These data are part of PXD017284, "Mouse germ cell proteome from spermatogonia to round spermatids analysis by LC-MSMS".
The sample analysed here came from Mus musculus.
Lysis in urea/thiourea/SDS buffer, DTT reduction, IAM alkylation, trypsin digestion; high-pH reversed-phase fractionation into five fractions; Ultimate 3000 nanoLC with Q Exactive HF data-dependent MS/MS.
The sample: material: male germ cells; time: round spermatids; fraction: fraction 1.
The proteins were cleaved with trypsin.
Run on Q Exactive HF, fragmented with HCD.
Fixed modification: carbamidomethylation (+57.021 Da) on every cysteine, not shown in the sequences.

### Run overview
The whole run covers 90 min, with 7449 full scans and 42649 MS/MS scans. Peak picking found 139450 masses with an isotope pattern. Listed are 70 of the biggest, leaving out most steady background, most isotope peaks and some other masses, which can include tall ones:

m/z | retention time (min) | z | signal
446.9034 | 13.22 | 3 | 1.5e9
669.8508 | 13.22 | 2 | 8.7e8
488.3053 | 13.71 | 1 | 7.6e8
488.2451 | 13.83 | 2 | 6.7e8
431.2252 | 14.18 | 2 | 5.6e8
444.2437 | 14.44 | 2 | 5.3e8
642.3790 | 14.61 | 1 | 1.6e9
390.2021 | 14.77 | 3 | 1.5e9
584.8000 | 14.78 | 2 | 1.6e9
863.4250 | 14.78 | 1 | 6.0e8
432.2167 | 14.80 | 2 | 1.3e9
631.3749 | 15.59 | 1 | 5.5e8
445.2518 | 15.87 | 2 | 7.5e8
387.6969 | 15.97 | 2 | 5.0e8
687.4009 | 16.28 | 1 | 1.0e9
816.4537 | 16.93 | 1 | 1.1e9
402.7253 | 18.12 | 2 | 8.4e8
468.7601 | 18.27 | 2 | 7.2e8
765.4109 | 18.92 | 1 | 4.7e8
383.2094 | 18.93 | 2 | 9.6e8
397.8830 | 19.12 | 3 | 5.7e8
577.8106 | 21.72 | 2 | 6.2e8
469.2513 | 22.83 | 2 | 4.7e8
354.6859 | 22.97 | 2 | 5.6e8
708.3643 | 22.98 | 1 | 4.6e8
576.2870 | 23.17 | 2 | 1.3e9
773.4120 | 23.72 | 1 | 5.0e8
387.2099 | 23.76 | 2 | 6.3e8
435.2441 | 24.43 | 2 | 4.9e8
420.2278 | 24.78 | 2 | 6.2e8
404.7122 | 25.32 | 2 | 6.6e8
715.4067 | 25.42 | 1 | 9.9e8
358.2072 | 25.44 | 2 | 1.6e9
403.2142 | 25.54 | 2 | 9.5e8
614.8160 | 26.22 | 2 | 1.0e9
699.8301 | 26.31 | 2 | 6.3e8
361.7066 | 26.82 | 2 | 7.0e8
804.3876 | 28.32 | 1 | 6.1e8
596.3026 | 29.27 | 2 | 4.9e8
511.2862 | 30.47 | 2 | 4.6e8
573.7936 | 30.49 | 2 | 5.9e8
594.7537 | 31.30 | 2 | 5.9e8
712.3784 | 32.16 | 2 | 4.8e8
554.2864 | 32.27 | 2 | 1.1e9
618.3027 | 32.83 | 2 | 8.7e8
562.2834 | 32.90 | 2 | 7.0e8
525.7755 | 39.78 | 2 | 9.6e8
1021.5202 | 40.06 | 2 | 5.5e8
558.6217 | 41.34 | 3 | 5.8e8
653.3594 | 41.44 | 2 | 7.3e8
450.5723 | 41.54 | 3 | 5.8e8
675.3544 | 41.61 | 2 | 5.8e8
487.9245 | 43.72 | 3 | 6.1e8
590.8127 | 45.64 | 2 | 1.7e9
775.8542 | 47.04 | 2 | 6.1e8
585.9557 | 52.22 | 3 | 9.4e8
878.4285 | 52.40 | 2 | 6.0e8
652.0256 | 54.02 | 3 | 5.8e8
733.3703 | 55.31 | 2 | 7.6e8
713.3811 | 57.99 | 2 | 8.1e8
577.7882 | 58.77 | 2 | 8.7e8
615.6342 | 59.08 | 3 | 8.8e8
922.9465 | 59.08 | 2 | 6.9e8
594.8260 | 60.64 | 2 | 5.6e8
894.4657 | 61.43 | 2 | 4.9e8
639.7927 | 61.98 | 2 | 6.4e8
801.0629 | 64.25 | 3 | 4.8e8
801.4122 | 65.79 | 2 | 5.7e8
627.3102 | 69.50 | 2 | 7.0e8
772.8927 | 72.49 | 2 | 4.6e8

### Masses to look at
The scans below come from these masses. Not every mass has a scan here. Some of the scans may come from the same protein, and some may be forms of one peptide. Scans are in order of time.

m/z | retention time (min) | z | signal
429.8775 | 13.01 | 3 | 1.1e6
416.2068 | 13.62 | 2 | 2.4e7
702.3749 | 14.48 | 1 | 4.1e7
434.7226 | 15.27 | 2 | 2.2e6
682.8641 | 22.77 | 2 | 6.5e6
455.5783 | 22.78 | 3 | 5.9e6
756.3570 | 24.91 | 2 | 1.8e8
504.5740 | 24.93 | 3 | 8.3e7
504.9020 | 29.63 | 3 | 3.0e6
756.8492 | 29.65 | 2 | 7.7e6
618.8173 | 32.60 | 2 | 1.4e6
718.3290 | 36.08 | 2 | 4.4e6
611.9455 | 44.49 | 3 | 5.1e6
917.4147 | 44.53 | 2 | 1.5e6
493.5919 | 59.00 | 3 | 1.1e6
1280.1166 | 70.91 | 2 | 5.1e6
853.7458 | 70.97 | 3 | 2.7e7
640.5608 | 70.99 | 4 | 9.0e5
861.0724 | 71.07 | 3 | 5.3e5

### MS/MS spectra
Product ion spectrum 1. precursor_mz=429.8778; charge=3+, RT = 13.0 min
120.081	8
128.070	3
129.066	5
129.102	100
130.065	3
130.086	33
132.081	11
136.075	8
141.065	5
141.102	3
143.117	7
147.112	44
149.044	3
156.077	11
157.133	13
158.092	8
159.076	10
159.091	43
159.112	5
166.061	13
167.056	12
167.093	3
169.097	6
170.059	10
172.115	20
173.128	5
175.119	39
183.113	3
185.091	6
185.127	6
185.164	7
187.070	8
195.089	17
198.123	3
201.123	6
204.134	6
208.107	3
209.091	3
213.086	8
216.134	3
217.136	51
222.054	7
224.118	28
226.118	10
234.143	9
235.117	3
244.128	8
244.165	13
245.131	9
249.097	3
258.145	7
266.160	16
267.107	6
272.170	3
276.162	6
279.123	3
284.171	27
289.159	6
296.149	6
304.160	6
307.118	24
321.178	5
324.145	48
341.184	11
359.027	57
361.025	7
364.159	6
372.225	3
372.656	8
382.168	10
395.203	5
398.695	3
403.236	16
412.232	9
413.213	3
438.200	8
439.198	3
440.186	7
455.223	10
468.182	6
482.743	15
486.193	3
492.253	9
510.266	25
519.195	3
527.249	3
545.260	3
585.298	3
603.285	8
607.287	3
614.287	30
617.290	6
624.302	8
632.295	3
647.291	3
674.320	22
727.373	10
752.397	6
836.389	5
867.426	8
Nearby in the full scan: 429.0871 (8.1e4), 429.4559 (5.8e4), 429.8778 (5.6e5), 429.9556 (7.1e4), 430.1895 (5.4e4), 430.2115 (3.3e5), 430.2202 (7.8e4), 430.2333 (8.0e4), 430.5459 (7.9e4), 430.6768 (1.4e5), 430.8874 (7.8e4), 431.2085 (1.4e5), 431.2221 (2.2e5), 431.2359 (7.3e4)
Labelled peaks: 147.112 (y1), 284.171 (y2), 413.213 (y3), 510.266 (y4), 624.302 (y5), 752.397 (y6), 867.426 (y7), 482.743 (y8^2), 324.145 (b2), 129.102 (y1-18), 130.086 (y1-17), 266.160 (y2-18), 395.203 (y3-18), 492.253 (y4-18), 607.287 (y5-17), 647.291 (b5-17), 296.149 (a2), 364.159 (int(PEH)), 455.223 (int(PDKN)), 159.091 (imm. W)
Top hit: WHPDKNPEHK
Est. probability: 99%
Other candidates: none
Source protein: DnaJ homolog subfamily B member 3 (Dnajb3, O35723)

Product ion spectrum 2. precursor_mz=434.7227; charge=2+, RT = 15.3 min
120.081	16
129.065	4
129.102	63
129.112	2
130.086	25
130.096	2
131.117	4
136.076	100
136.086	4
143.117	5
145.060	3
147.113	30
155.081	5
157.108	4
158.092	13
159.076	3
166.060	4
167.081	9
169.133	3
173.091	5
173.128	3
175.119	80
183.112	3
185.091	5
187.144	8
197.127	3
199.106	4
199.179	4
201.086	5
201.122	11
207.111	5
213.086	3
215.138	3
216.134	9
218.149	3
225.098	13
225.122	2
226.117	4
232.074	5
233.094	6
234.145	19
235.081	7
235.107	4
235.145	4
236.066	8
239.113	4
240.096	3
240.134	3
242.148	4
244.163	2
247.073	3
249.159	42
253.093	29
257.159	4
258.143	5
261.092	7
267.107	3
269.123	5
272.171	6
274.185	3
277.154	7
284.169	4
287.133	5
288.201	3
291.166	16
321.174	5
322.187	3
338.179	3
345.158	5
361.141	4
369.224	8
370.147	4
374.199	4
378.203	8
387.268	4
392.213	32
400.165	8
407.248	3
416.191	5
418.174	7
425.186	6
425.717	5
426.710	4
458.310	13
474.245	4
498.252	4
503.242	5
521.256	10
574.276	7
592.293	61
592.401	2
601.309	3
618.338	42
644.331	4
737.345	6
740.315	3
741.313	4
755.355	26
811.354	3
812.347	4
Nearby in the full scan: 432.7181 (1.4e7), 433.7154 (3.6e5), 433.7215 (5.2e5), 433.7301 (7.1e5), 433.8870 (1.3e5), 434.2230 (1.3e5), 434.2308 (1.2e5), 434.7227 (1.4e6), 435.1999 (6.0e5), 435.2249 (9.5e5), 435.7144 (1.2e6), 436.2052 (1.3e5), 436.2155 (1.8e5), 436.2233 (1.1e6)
Labelled peaks: 147.113 (y1), 234.145 (y2), 291.166 (y3), 392.213 (y4), 521.256 (y5), 592.293 (y6), 755.355 (y7), 277.154 (b2), 129.102 (y1-18), 130.086 (y1-17), 216.134 (y2-18), 374.199 (y4-18), 503.242 (y5-18), 574.276 (y6-18), 737.345 (y7-18), 249.159 (a2), 425.717 (precursor-18^2), 145.060 (int(GS)), 159.076 (int(TG)), 173.091 (int(AE-28)), 201.086 (int(AE)), 207.111 (int(YA-28)), 235.107 (int(YA)), 136.076 (imm. Y)
Top hit: LYAETGSK
Est. probability: 99%
Other candidates: none
Source protein: Radial spoke head 1 homolog (Rsph1, Q8VIG3)

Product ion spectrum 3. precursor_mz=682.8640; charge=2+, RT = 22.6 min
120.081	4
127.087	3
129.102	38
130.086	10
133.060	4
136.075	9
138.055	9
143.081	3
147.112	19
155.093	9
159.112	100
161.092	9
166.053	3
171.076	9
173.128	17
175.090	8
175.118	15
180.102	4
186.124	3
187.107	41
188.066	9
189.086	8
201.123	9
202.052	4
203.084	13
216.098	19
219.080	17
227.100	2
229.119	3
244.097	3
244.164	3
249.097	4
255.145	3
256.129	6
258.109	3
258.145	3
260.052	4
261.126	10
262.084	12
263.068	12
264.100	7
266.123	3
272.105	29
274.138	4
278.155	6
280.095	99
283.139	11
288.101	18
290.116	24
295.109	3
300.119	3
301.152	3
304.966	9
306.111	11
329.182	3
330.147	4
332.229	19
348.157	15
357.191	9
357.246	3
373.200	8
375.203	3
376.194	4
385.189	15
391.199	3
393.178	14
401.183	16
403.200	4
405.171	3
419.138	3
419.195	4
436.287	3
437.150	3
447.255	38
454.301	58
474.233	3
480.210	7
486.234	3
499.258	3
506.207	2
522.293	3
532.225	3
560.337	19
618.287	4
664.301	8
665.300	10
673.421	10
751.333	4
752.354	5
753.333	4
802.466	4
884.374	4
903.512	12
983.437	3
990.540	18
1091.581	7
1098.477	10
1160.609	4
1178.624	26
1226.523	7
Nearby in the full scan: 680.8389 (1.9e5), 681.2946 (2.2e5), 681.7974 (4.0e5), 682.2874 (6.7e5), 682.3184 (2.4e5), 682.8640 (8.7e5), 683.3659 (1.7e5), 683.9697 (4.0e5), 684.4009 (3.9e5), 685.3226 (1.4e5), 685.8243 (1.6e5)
Labelled peaks: 147.112 (y1), 332.229 (y3), 447.255 (y4), 560.337 (y5), 673.421 (y6), 802.466 (y7), 903.512 (y8), 990.540 (y9), 1091.581 (y10), 1178.624 (y11), 187.107 (b2), 274.138 (b3), 129.102 (y1-18), 130.086 (y1-17), 1160.609 (y11-18), 256.129 (b3-18), 159.112 (a2), 301.152 (int(N[+0.9840]GK))
Top hit: SVSTSTEIIN[+0.9840]GKK
Est. probability: 99%
Other candidates: none
Source protein: DnaJ homolog subfamily B member 3 (Dnajb3, O35723)

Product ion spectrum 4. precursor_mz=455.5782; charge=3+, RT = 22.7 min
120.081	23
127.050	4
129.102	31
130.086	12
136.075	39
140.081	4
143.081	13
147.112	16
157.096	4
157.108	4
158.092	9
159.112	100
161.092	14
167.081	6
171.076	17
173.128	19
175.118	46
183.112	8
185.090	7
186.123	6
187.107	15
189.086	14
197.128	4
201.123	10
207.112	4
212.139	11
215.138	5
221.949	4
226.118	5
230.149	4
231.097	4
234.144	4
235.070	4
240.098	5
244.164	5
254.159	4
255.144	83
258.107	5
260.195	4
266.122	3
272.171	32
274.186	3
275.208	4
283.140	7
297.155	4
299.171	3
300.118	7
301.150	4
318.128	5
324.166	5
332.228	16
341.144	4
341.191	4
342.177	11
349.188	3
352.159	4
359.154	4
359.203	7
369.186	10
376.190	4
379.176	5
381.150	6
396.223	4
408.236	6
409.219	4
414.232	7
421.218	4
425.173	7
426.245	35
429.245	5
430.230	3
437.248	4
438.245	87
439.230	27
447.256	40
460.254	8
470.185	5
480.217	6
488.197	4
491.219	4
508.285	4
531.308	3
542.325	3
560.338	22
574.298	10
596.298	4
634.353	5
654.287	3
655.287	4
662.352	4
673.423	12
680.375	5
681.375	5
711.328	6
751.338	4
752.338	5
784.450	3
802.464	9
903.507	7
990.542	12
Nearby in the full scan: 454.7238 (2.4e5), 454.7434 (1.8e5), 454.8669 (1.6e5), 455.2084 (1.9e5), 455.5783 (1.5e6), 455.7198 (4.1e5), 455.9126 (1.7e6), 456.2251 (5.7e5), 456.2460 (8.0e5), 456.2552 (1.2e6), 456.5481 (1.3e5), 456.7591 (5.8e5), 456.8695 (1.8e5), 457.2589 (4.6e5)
Same neutral mass as scan 3, at another charge and at about the same time. Recurring here: that scan's y1, y3, y4, y5, y6, y7, y8 and y9.
Labelled peaks: 147.112 (y1), 275.208 (y2), 332.228 (y3), 447.256 (y4), 560.338 (y5), 673.423 (y6), 802.464 (y7), 903.507 (y8), 990.542 (y9), 187.107 (b2), 129.102 (y1-18), 130.086 (y1-17), 429.245 (y4-18), 430.230 (y4-17), 784.450 (y7-18), 159.112 (a2), 300.118 (int(STE-18)), 301.150 (int(N[+0.9840]GK)), 318.128 (int(STE)), 414.232 (int(IN[+0.9840]GK))
Top hit: SVSTSTEIIN[+0.9840]GKK
Est. probability: 99%
Other candidates: none
Source protein: DnaJ homolog subfamily B member 3 (Dnajb3, O35723)

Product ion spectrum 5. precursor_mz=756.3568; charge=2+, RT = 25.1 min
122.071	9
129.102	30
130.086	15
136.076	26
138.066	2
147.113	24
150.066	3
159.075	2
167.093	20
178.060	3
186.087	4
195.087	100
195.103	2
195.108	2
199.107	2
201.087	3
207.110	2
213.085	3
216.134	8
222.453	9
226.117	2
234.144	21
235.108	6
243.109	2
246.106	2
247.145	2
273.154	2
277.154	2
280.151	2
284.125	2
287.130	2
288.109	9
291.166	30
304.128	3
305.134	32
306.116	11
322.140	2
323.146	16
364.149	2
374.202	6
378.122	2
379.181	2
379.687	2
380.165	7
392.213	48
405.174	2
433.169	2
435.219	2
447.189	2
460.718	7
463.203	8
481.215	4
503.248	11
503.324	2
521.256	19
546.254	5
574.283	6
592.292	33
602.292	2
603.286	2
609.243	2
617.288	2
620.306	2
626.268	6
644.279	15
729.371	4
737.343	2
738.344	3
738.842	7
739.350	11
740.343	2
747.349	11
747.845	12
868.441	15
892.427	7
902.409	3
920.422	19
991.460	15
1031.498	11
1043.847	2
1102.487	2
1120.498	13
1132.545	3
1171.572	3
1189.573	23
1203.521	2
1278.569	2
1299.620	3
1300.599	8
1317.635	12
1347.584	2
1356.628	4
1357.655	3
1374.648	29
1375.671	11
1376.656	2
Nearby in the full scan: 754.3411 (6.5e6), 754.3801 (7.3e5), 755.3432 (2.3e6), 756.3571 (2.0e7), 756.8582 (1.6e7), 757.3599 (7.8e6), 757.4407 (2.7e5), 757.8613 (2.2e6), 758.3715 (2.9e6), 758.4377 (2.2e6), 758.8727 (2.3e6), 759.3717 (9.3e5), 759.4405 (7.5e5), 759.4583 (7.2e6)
Compared with scan 2, this peptide measures about 643.27 Da heavier. Recurring here: that scan's y1, y2, y3, y4, y5 and y6. Shifted by that mass: that scan's b2 to 920.422 (b8 here).
Labelled peaks: 147.113 (y1), 234.144 (y2), 291.166 (y3), 392.213 (y4), 521.256 (y5), 592.292 (y6), 868.441 (y8), 1031.498 (y9), 1132.545 (y10), 1189.573 (y11), 1317.635 (y12), 1374.648 (y13), 195.087 (b2), 323.146 (b3), 380.165 (b4), 481.215 (b5), 644.279 (b6), 379.181 (b7^2), 920.422 (b8), 460.718 (b8^2), 991.460 (b9), 1120.498 (b10), 1278.569 (b12), 129.102 (y1-18), 130.086 (y1-17), 216.134 (y2-18), 273.154 (y3-18), 374.202 (y4-18), 503.248 (y5-18), 574.283 (y6-18), 737.343 (y7-18), 1171.572 (y11-18), 1299.620 (y12-18), 1300.599 (y12-17), 1356.628 (y13-18), 305.134 (b3-18), 306.116 (b3-17), 463.203 (b5-18), 626.268 (b6-18), 739.350 (b7-18), 740.343 (b7-17), 902.409 (b8-18), 1102.487 (b10-18), 1347.584 (b13-18), 167.093 (a2), 892.427 (a8), 747.349 (precursor-18^2), 747.845 (precursor-17^2), 159.075 (int(GT)), 186.087 (int(GQ)), 201.087 (int(AE)), 207.110 (int(YA-28)), 235.108 (int(YA)), 243.109 (int(GQG)), 246.106 (int(TGS)), 277.154 (int(YL)), 304.128 (int(GTY-18)), 322.140 (int(GTY)), 364.149 (int(YAE)), 136.076 (imm. Y)
Top hit: HGQGTYLYAETGSK
Est. probability: 99%
Other candidates: none
Source protein: Radial spoke head 1 homolog (Rsph1, Q8VIG3)

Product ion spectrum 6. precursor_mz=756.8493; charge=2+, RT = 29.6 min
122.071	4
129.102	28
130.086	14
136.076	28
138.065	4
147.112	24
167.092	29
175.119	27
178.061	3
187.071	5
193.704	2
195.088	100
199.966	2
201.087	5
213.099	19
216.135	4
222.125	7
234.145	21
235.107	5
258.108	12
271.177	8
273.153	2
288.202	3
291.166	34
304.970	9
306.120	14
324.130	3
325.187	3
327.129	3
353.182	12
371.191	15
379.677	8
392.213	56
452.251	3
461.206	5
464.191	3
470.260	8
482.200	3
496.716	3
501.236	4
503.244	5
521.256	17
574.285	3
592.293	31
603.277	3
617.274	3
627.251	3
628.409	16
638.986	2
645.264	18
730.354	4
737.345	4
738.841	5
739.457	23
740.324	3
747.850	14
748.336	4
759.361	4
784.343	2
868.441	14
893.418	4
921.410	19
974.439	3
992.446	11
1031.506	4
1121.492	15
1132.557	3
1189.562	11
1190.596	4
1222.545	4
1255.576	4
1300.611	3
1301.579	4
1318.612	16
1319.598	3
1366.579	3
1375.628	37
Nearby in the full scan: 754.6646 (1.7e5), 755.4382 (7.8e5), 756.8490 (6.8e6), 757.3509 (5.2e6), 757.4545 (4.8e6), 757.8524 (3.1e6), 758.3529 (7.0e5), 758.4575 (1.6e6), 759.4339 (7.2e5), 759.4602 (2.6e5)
Compared with scan 5, this peptide measures about 0.98 Da heavier. Shared peaks include that scan's y3, y4, y5, y6, y8, y9, y10 and y11. Shifted by that mass, divided by the ion's charge: that scan's b3 to 324.130, b5 to 482.200, b6 to 645.264, b7^2 to 379.677, b8 to 921.410.
Labelled peaks: 147.112 (y1), 234.145 (y2), 291.166 (y3), 392.213 (y4), 521.256 (y5), 592.293 (y6), 868.441 (y8), 1031.506 (y9), 1132.557 (y10), 1189.562 (y11), 1318.612 (y12), 1375.628 (y13), 195.088 (b2), 324.130 (b3), 482.200 (b5), 645.264 (b6), 379.677 (b7^2), 921.410 (b8), 461.206 (b8^2), 992.446 (b9), 1121.492 (b10), 1222.545 (b11), 1366.579 (b13), 129.102 (y1-18), 130.086 (y1-17), 216.135 (y2-18), 273.153 (y3-18), 503.244 (y5-18), 574.285 (y6-18), 737.345 (y7-18), 1300.611 (y12-18), 1301.579 (y12-17), 306.120 (b3-18), 464.191 (b5-18), 627.251 (b6-18), 974.439 (b9-18), 167.092 (a2), 893.418 (a8), 747.850 (precursor-18^2), 748.336 (precursor-17^2), 187.071 (int(GQ[+0.9840])), 201.087 (int(AE)), 235.107 (int(YA)), 136.076 (imm. Y)
Top hit: HGQ[+0.9840]GTYLYAETGSK
Est. probability: 99%
Other candidates: none
Source protein: Radial spoke head 1 homolog (Rsph1, Q8VIG3)

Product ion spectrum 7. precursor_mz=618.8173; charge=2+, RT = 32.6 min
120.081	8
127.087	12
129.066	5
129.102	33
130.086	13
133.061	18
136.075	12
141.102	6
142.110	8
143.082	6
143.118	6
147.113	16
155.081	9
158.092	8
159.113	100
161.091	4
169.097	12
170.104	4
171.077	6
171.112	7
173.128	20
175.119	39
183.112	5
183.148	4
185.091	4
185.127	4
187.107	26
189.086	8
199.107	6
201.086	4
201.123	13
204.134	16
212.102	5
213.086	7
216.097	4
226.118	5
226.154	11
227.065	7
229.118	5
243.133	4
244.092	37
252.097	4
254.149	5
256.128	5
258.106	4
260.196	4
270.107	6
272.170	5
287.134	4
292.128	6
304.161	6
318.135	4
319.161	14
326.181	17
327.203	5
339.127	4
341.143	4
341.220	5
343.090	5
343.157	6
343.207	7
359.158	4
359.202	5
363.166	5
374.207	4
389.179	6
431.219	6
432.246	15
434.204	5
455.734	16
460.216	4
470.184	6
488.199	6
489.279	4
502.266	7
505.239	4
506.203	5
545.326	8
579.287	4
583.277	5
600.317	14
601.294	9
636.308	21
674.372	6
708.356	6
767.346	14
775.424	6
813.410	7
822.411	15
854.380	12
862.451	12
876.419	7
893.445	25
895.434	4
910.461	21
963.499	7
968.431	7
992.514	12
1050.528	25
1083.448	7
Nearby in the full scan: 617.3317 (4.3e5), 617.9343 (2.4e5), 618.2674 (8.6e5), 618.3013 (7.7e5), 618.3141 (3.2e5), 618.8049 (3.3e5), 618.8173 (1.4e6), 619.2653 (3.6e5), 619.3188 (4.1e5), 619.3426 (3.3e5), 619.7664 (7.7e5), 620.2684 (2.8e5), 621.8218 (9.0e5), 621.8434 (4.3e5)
Against scan 4, the neutral mass is about 128.09 Da lighter. The peaks in common include that scan's b2 and y1. Moved by the same mass: scan 4's y3 to 204.134 (y2 here), y4 to 319.161 (y3 here), y5 to 432.246 (y4 here), y6 to 545.326 (y5 here), y7 to 674.372 (y6 here).
Labelled peaks: 147.113 (y1), 204.134 (y2), 319.161 (y3), 432.246 (y4), 545.326 (y5), 674.372 (y6), 775.424 (y7), 862.451 (y8), 963.499 (y9), 1050.528 (y10), 187.107 (b2), 129.102 (y1-18), 130.086 (y1-17), 169.097 (b2-18), 256.128 (b3-18), 159.113 (a2)
Top hit: SVSTSTEIIN[+0.9840]GK
Est. probability: 99%
Other candidates: none
Source protein: DnaJ homolog subfamily B member 3 (Dnajb3, O35723)

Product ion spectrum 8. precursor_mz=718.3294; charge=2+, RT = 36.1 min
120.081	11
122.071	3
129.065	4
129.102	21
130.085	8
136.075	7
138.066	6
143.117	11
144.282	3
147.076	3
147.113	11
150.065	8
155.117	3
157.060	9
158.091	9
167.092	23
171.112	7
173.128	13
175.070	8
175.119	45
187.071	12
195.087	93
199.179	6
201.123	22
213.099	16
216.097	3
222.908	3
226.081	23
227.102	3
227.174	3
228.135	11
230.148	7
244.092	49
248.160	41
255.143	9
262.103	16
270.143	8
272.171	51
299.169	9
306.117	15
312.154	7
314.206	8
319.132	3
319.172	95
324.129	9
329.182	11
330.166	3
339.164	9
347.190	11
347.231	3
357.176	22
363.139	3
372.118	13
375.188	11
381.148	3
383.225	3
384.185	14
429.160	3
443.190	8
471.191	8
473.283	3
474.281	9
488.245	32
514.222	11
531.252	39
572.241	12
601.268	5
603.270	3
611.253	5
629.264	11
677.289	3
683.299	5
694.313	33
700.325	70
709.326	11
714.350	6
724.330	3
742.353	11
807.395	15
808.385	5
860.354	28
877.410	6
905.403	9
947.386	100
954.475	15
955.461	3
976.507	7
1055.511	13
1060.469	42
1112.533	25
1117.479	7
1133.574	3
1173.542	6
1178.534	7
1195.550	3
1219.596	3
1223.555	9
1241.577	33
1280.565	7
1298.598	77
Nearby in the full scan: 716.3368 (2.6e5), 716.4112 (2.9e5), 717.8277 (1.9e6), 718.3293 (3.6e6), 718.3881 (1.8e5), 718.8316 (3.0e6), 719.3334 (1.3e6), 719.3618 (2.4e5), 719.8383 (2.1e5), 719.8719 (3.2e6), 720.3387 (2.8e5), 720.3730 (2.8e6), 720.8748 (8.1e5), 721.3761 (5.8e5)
Labelled peaks: 175.119 (y1), 319.172 (y3), 531.252 (y5), 694.313 (y6), 807.395 (y7), 954.475 (y8), 1055.511 (y9), 1112.533 (y10), 1241.577 (y11), 1298.598 (y12), 195.087 (b2), 324.129 (b3), 381.148 (b4), 629.264 (b6), 742.353 (b7), 905.403 (b8), 1117.479 (b10), 158.091 (y1-17), 514.222 (y5-17), 677.289 (y6-17), 1223.555 (y11-18), 306.117 (b3-18), 363.139 (b4-18), 611.253 (b6-18), 724.330 (b7-18), 167.092 (a2), 601.268 (a6), 714.350 (a7), 709.326 (precursor-18^2), 187.071 (int(GQ[+0.9840])), 244.092 (int(GQ[+0.9840]G)), 120.081 (imm. F), 136.075 (imm. Y)
Top hit: HGQ[+0.9840]GTFIYPDGSR
Est. probability: 99%
Other candidates: none
Source protein: Radial spoke head 1 homolog (Rsph1, Q8VIG3)

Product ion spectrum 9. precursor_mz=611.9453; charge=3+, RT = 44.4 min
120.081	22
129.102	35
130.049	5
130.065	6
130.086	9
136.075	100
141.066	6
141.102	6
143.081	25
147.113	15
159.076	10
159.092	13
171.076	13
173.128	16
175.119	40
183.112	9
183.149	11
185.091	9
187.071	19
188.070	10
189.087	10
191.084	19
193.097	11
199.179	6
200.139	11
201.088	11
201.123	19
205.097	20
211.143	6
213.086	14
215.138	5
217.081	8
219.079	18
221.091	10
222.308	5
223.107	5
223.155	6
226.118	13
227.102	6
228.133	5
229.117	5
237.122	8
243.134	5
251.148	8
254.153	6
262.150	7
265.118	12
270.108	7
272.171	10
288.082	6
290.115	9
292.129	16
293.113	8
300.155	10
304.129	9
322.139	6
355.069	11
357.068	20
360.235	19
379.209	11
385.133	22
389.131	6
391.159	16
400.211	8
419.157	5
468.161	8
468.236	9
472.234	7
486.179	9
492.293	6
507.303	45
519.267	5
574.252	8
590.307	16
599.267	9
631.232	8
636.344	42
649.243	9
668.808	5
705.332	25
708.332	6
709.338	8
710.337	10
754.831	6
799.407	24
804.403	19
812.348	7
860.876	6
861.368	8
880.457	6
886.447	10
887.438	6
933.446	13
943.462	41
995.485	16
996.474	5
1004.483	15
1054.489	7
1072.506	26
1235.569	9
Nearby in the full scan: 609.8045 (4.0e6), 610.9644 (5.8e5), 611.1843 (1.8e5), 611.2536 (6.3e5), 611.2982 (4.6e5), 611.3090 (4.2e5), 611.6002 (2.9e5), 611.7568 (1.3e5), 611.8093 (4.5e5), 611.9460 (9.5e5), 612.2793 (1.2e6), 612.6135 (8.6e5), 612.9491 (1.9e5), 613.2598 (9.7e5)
Labelled peaks: 175.119 (y1), 360.235 (y3), 507.303 (y4), 254.153 (y4^2), 636.344 (y5), 799.407 (y6), 400.211 (y6^2), 886.447 (y7), 943.462 (y8), 472.234 (y8^2), 1072.506 (y9), 1235.569 (y10), 668.808 (y11^2), 754.831 (y13^2), 812.348 (y14^2), 860.876 (y15^2), 574.252 (y15^3), 211.143 (b2), 599.267 (b6), 1054.489 (y9-18), 183.149 (a2), 270.108 (int(PN[+0.9840]G)), 288.082 (int(N[+0.9840]GD)), 385.133 (int(PN[+0.9840]GD)), 389.131 (int(N[+0.9840]GDT)), 486.179 (int(PN[+0.9840]GDT)), 649.243 (int(PN[+0.9840]GDTY)), 120.081 (imm. F), 136.075 (imm. Y)
Top hit: LPN[+0.9840]GDTYEGSYEFGKR
Est. probability: 98%
Other candidates: none
Source protein: Radial spoke head 1 homolog (Rsph1, Q8VIG3)

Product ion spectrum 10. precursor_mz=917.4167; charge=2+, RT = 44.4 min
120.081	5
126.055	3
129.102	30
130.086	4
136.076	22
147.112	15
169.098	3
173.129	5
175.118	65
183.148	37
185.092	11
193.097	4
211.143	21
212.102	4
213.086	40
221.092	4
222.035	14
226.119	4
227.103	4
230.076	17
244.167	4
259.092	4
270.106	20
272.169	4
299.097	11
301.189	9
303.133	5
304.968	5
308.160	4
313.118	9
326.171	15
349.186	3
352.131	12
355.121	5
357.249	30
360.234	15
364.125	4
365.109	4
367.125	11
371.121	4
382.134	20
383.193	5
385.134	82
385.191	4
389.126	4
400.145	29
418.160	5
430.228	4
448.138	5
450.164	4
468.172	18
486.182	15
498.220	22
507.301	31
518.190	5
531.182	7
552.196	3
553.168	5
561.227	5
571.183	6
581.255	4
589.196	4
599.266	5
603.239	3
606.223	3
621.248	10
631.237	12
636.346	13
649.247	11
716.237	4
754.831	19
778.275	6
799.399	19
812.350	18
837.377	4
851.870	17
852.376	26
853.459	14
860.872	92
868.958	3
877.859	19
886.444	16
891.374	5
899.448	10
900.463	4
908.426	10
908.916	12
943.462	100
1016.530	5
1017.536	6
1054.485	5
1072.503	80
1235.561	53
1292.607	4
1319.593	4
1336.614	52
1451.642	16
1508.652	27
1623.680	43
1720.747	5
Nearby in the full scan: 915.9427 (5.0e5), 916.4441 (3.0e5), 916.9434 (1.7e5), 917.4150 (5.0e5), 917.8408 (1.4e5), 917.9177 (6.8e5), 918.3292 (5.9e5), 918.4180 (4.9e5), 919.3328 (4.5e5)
Same neutral mass as scan 9, at another charge and at about the same time. Shared peaks include that scan's y6, y7, y8, y9, y10, y13^2, y14^2 and y15^2.
Labelled peaks: 175.118 (y1), 360.234 (y3), 507.301 (y4), 636.346 (y5), 799.399 (y6), 886.444 (y7), 943.462 (y8), 1072.503 (y9), 1235.561 (y10), 1336.614 (y11), 1451.642 (y12), 1508.652 (y13), 754.831 (y13^2), 1623.680 (y14), 812.350 (y14^2), 1720.747 (y15), 860.872 (y15^2), 211.143 (b2), 326.171 (b3), 383.193 (b4), 498.220 (b5), 599.266 (b6), 891.374 (b8), 1054.485 (y9-18), 1319.593 (y11-17), 851.870 (y15-18^2), 308.160 (b3-18), 581.255 (b6-18), 183.148 (a2), 908.916 (precursor-17^2), 185.092 (int(PN[+0.9840]-28)), 213.086 (int(PN[+0.9840])), 270.106 (int(PN[+0.9840]G)), 385.134 (int(PN[+0.9840]GD)), 389.126 (int(N[+0.9840]GDT)), 486.182 (int(PN[+0.9840]GDT)), 649.247 (int(PN[+0.9840]GDTY)), 120.081 (imm. F), 136.076 (imm. Y), 852.376 (y15-18^2 M+1)
Top hit: LPN[+0.9840]GDTYEGSYEFGKR
Est. probability: 99%
Other candidates: none
Source protein: Radial spoke head 1 homolog (Rsph1, Q8VIG3)

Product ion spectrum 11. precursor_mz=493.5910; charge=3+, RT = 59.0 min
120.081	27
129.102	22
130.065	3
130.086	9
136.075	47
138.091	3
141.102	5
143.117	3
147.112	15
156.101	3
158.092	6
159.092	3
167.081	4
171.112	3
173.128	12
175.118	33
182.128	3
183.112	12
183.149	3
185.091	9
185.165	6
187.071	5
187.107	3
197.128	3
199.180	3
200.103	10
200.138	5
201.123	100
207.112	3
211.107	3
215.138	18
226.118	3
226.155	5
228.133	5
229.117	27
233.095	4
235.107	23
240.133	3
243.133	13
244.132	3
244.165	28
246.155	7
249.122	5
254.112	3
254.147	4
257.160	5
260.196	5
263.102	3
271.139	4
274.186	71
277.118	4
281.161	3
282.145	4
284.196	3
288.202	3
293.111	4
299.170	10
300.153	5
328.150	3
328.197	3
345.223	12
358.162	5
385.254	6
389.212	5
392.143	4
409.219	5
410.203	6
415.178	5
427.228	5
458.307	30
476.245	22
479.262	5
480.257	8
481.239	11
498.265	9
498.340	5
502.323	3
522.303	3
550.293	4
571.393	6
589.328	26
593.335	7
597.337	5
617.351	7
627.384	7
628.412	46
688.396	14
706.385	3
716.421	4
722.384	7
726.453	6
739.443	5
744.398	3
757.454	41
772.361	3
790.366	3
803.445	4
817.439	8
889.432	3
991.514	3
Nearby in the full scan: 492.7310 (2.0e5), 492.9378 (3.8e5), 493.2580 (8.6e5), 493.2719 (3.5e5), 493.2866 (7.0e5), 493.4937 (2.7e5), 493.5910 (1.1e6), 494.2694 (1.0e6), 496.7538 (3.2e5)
Labelled peaks: 175.118 (y1), 274.186 (y2), 389.212 (y3), 476.245 (y4), 589.328 (y5), 688.396 (y6), 817.439 (y7), 409.219 (y7^2), 228.133 (b2), 299.170 (b3), 427.228 (b4), 498.265 (b5), 790.366 (b7), 889.432 (b8), 158.092 (y1-17), 257.160 (y2-17), 211.107 (b2-17), 281.161 (b3-18), 282.145 (b3-17), 410.203 (b4-17), 480.257 (b5-18), 481.239 (b5-17), 772.361 (b7-18), 200.138 (a2), 271.139 (int(AQA)), 136.075 (imm. Y)
Top hit: QVAQAYEVLSDVR via the M+1 peak
Est. probability: 99%
Other candidates: none
Source protein: DnaJ homolog subfamily B member 3 (Dnajb3, O35723)

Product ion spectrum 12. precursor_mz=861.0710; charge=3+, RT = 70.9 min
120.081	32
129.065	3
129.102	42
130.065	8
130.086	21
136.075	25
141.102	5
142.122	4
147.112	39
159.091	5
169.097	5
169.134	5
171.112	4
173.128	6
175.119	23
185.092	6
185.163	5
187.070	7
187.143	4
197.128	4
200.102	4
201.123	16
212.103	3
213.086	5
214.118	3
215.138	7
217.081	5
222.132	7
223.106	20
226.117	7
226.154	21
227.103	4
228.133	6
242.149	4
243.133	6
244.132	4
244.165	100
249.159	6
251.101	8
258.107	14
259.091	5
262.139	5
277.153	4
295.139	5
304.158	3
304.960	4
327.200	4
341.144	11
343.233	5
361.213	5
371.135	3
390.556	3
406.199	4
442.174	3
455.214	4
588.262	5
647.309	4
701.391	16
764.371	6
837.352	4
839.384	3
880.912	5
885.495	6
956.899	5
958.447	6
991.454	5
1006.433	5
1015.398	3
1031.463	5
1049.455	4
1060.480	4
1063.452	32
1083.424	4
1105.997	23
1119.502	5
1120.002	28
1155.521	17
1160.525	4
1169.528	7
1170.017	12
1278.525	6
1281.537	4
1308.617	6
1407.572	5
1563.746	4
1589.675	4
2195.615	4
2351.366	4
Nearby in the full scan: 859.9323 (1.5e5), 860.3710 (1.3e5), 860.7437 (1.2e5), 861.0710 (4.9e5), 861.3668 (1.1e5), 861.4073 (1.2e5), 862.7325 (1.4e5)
Labelled peaks: 147.112 (y1), 244.165 (y2), 343.233 (y3), 215.138 (b2), 1031.463 (b9), 956.899 (b16^2), 1006.433 (b17^2), 1063.452 (b18^2), 1120.002 (b19^2), 1169.528 (b20^2), 129.102 (y1-18), 130.086 (y1-17), 226.154 (y2-18), 197.128 (b2-18), 187.143 (a2), 327.200 (int(LVN))
Top hit: LTDTERGEEEEEEETLVNIVPK with a sodium ion in place of a proton (+21.982 Da); the site is not settled
Est. probability: 40%
Other candidates: other - 60%
Source protein: Radial spoke head 1 homolog (Rsph1, Q8VIG3), if the peptide is right

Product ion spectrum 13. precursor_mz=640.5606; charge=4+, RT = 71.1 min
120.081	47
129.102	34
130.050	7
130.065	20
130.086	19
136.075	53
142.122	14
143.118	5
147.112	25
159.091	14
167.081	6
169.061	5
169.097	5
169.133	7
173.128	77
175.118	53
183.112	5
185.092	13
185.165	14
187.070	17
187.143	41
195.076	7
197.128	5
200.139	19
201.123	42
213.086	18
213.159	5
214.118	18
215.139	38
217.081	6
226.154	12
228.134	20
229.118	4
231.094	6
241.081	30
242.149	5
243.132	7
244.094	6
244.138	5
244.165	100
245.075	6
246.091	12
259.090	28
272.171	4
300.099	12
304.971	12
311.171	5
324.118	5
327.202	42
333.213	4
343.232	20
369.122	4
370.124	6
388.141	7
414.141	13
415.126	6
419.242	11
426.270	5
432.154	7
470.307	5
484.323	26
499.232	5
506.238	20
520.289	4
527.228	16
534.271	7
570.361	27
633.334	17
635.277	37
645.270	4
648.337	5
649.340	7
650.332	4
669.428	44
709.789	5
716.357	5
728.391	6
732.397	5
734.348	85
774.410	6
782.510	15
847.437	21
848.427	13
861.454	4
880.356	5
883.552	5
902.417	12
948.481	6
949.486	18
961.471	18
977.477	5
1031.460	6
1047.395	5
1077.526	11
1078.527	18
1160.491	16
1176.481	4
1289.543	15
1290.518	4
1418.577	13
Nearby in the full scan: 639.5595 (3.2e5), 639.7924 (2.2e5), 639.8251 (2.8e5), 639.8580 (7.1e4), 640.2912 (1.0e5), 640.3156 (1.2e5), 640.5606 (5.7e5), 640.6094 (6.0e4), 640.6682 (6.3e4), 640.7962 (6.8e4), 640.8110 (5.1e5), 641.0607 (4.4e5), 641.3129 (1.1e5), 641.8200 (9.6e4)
Labelled peaks: 147.112 (y1), 244.165 (y2), 343.232 (y3), 570.361 (y5), 669.428 (y6), 782.510 (y7), 883.552 (y8), 215.139 (b2), 716.357 (b6), 902.417 (b8), 1031.460 (b9), 1160.491 (b10), 1289.543 (b11), 645.270 (b11^2), 1418.577 (b12), 709.789 (b12^2), 129.102 (y1-18), 130.086 (y1-17), 226.154 (y2-18), 197.128 (b2-18), 880.356 (b15-18^2), 187.143 (a2), 327.202 (int(LVN)), 426.270 (int(VNIV))
Top hit: LTDTERGEEEEEEETLVNIVPK
Est. probability: 99%
Other candidates: none
Source protein: Radial spoke head 1 homolog (Rsph1, Q8VIG3)

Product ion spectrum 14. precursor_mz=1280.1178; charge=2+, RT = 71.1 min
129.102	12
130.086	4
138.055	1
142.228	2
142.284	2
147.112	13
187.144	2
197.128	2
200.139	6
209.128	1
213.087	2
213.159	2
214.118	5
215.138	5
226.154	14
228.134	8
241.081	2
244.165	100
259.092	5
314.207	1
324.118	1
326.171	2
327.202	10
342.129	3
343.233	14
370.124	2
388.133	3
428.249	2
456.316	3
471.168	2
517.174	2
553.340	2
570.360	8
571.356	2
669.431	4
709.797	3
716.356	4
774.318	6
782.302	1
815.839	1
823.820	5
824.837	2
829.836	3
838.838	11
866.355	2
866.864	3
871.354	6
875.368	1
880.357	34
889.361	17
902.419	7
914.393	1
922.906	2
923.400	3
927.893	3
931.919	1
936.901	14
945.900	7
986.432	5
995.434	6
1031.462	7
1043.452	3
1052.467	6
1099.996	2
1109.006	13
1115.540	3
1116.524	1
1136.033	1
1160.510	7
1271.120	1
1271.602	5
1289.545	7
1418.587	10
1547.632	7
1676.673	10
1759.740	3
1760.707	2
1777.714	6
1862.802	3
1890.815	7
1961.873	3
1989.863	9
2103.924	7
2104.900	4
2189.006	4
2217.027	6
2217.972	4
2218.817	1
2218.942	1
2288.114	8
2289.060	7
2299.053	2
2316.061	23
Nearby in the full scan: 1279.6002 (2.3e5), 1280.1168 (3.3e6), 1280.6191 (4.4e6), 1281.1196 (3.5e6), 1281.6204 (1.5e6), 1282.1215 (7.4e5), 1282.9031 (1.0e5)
The same neutral mass as scan 13, at another charge and at about the same time. Recurring here: scan 13's b11, b12, b12^2, y1, y2, y3, y5 and y6.
Labelled peaks: 147.112 (y1), 244.165 (y2), 343.233 (y3), 456.316 (y4), 570.360 (y5), 669.431 (y6), 1115.540 (y19^2), 215.138 (b2), 716.356 (b6), 902.419 (b8), 1031.462 (b9), 1160.510 (b10), 1289.545 (b11), 1418.587 (b12), 709.797 (b12^2), 1547.632 (b13), 774.318 (b13^2), 1676.673 (b14), 838.838 (b14^2), 1777.714 (b15), 889.361 (b15^2), 1890.815 (b16), 945.900 (b16^2), 1989.863 (b17), 995.434 (b17^2), 2103.924 (b18), 1052.467 (b18^2), 1109.006 (b19^2), 2316.061 (b20), 129.102 (y1-18), 130.086 (y1-17), 226.154 (y2-18), 553.340 (y5-17), 197.128 (b2-18), 829.836 (b14-18^2), 1760.707 (b15-17), 880.357 (b15-18^2), 936.901 (b16-18^2), 986.432 (b17-18^2), 1043.452 (b18-18^2), 1099.996 (b19-18^2), 2299.053 (b20-17), 187.144 (a2), 1862.802 (a16), 1961.873 (a17), 1271.120 (precursor-18^2), 1271.602 (precursor-17^2), 200.139 (int(NI-28)), 213.159 (int(LV)), 214.118 (int(VN)), 228.134 (int(NI)), 241.081 (int(EE-18)), 259.092 (int(EE)), 314.207 (int(TLV)), 327.202 (int(LVN)), 370.124 (int(EEE-18)), 388.133 (int(EEE)), 428.249 (int(TLVN)), 517.174 (int(EEEE))
Top hit: LTDTERGEEEEEEETLVNIVPK
Est. probability: 99%
Other candidates: none
Source protein: Radial spoke head 1 homolog (Rsph1, Q8VIG3)

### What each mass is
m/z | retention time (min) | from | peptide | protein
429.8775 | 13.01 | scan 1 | WHPDKNPEHK | Dnajb3
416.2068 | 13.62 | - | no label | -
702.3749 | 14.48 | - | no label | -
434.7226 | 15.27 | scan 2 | LYAETGSK | Rsph1
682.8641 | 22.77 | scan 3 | SVSTSTEIIN[+0.9840]GKK | Dnajb3
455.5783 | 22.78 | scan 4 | SVSTSTEIIN[+0.9840]GKK | Dnajb3
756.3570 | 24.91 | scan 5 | HGQGTYLYAETGSK | Rsph1
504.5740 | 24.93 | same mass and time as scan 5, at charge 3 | HGQGTYLYAETGSK | Rsph1
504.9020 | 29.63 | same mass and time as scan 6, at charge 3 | HGQ[+0.9840]GTYLYAETGSK | Rsph1
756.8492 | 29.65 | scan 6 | HGQ[+0.9840]GTYLYAETGSK | Rsph1
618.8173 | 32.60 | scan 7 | SVSTSTEIIN[+0.9840]GK | Dnajb3
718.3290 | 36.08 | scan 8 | HGQ[+0.9840]GTFIYPDGSR | Rsph1
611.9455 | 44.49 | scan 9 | LPN[+0.9840]GDTYEGSYEFGKR | Rsph1
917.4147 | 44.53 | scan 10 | LPN[+0.9840]GDTYEGSYEFGKR | Rsph1
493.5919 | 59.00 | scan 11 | QVAQAYEVLSDVR via the M+1 peak | Dnajb3
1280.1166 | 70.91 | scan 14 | LTDTERGEEEEEEETLVNIVPK | Rsph1
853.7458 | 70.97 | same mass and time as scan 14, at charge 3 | LTDTERGEEEEEEETLVNIVPK | Rsph1
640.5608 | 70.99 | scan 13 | LTDTERGEEEEEEETLVNIVPK | Rsph1
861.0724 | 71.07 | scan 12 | LTDTERGEEEEEEETLVNIVPK, carrying a sodium ion in place of a proton (+21.982 Da) at an undetermined site (only a guess) | Rsph1, if the peptide is right

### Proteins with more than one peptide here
- Scans 1, 3, 4, 7 and 11: 4 peptides of DnaJ homolog subfamily B member 3 (Dnajb3, O35723). These scans cover residues 30-39, 48-60 and 191-203 of its 242 residues.
- Scans 2, 5, 6, 8, 9, 10, 13 and 14: 5 peptides of Radial spoke head 1 homolog (Rsph1, Q8VIG3). These scans cover residues 38-53, 77-89, 123-136 and 188-209 of its 301 residues. Scan 12 may belong here too.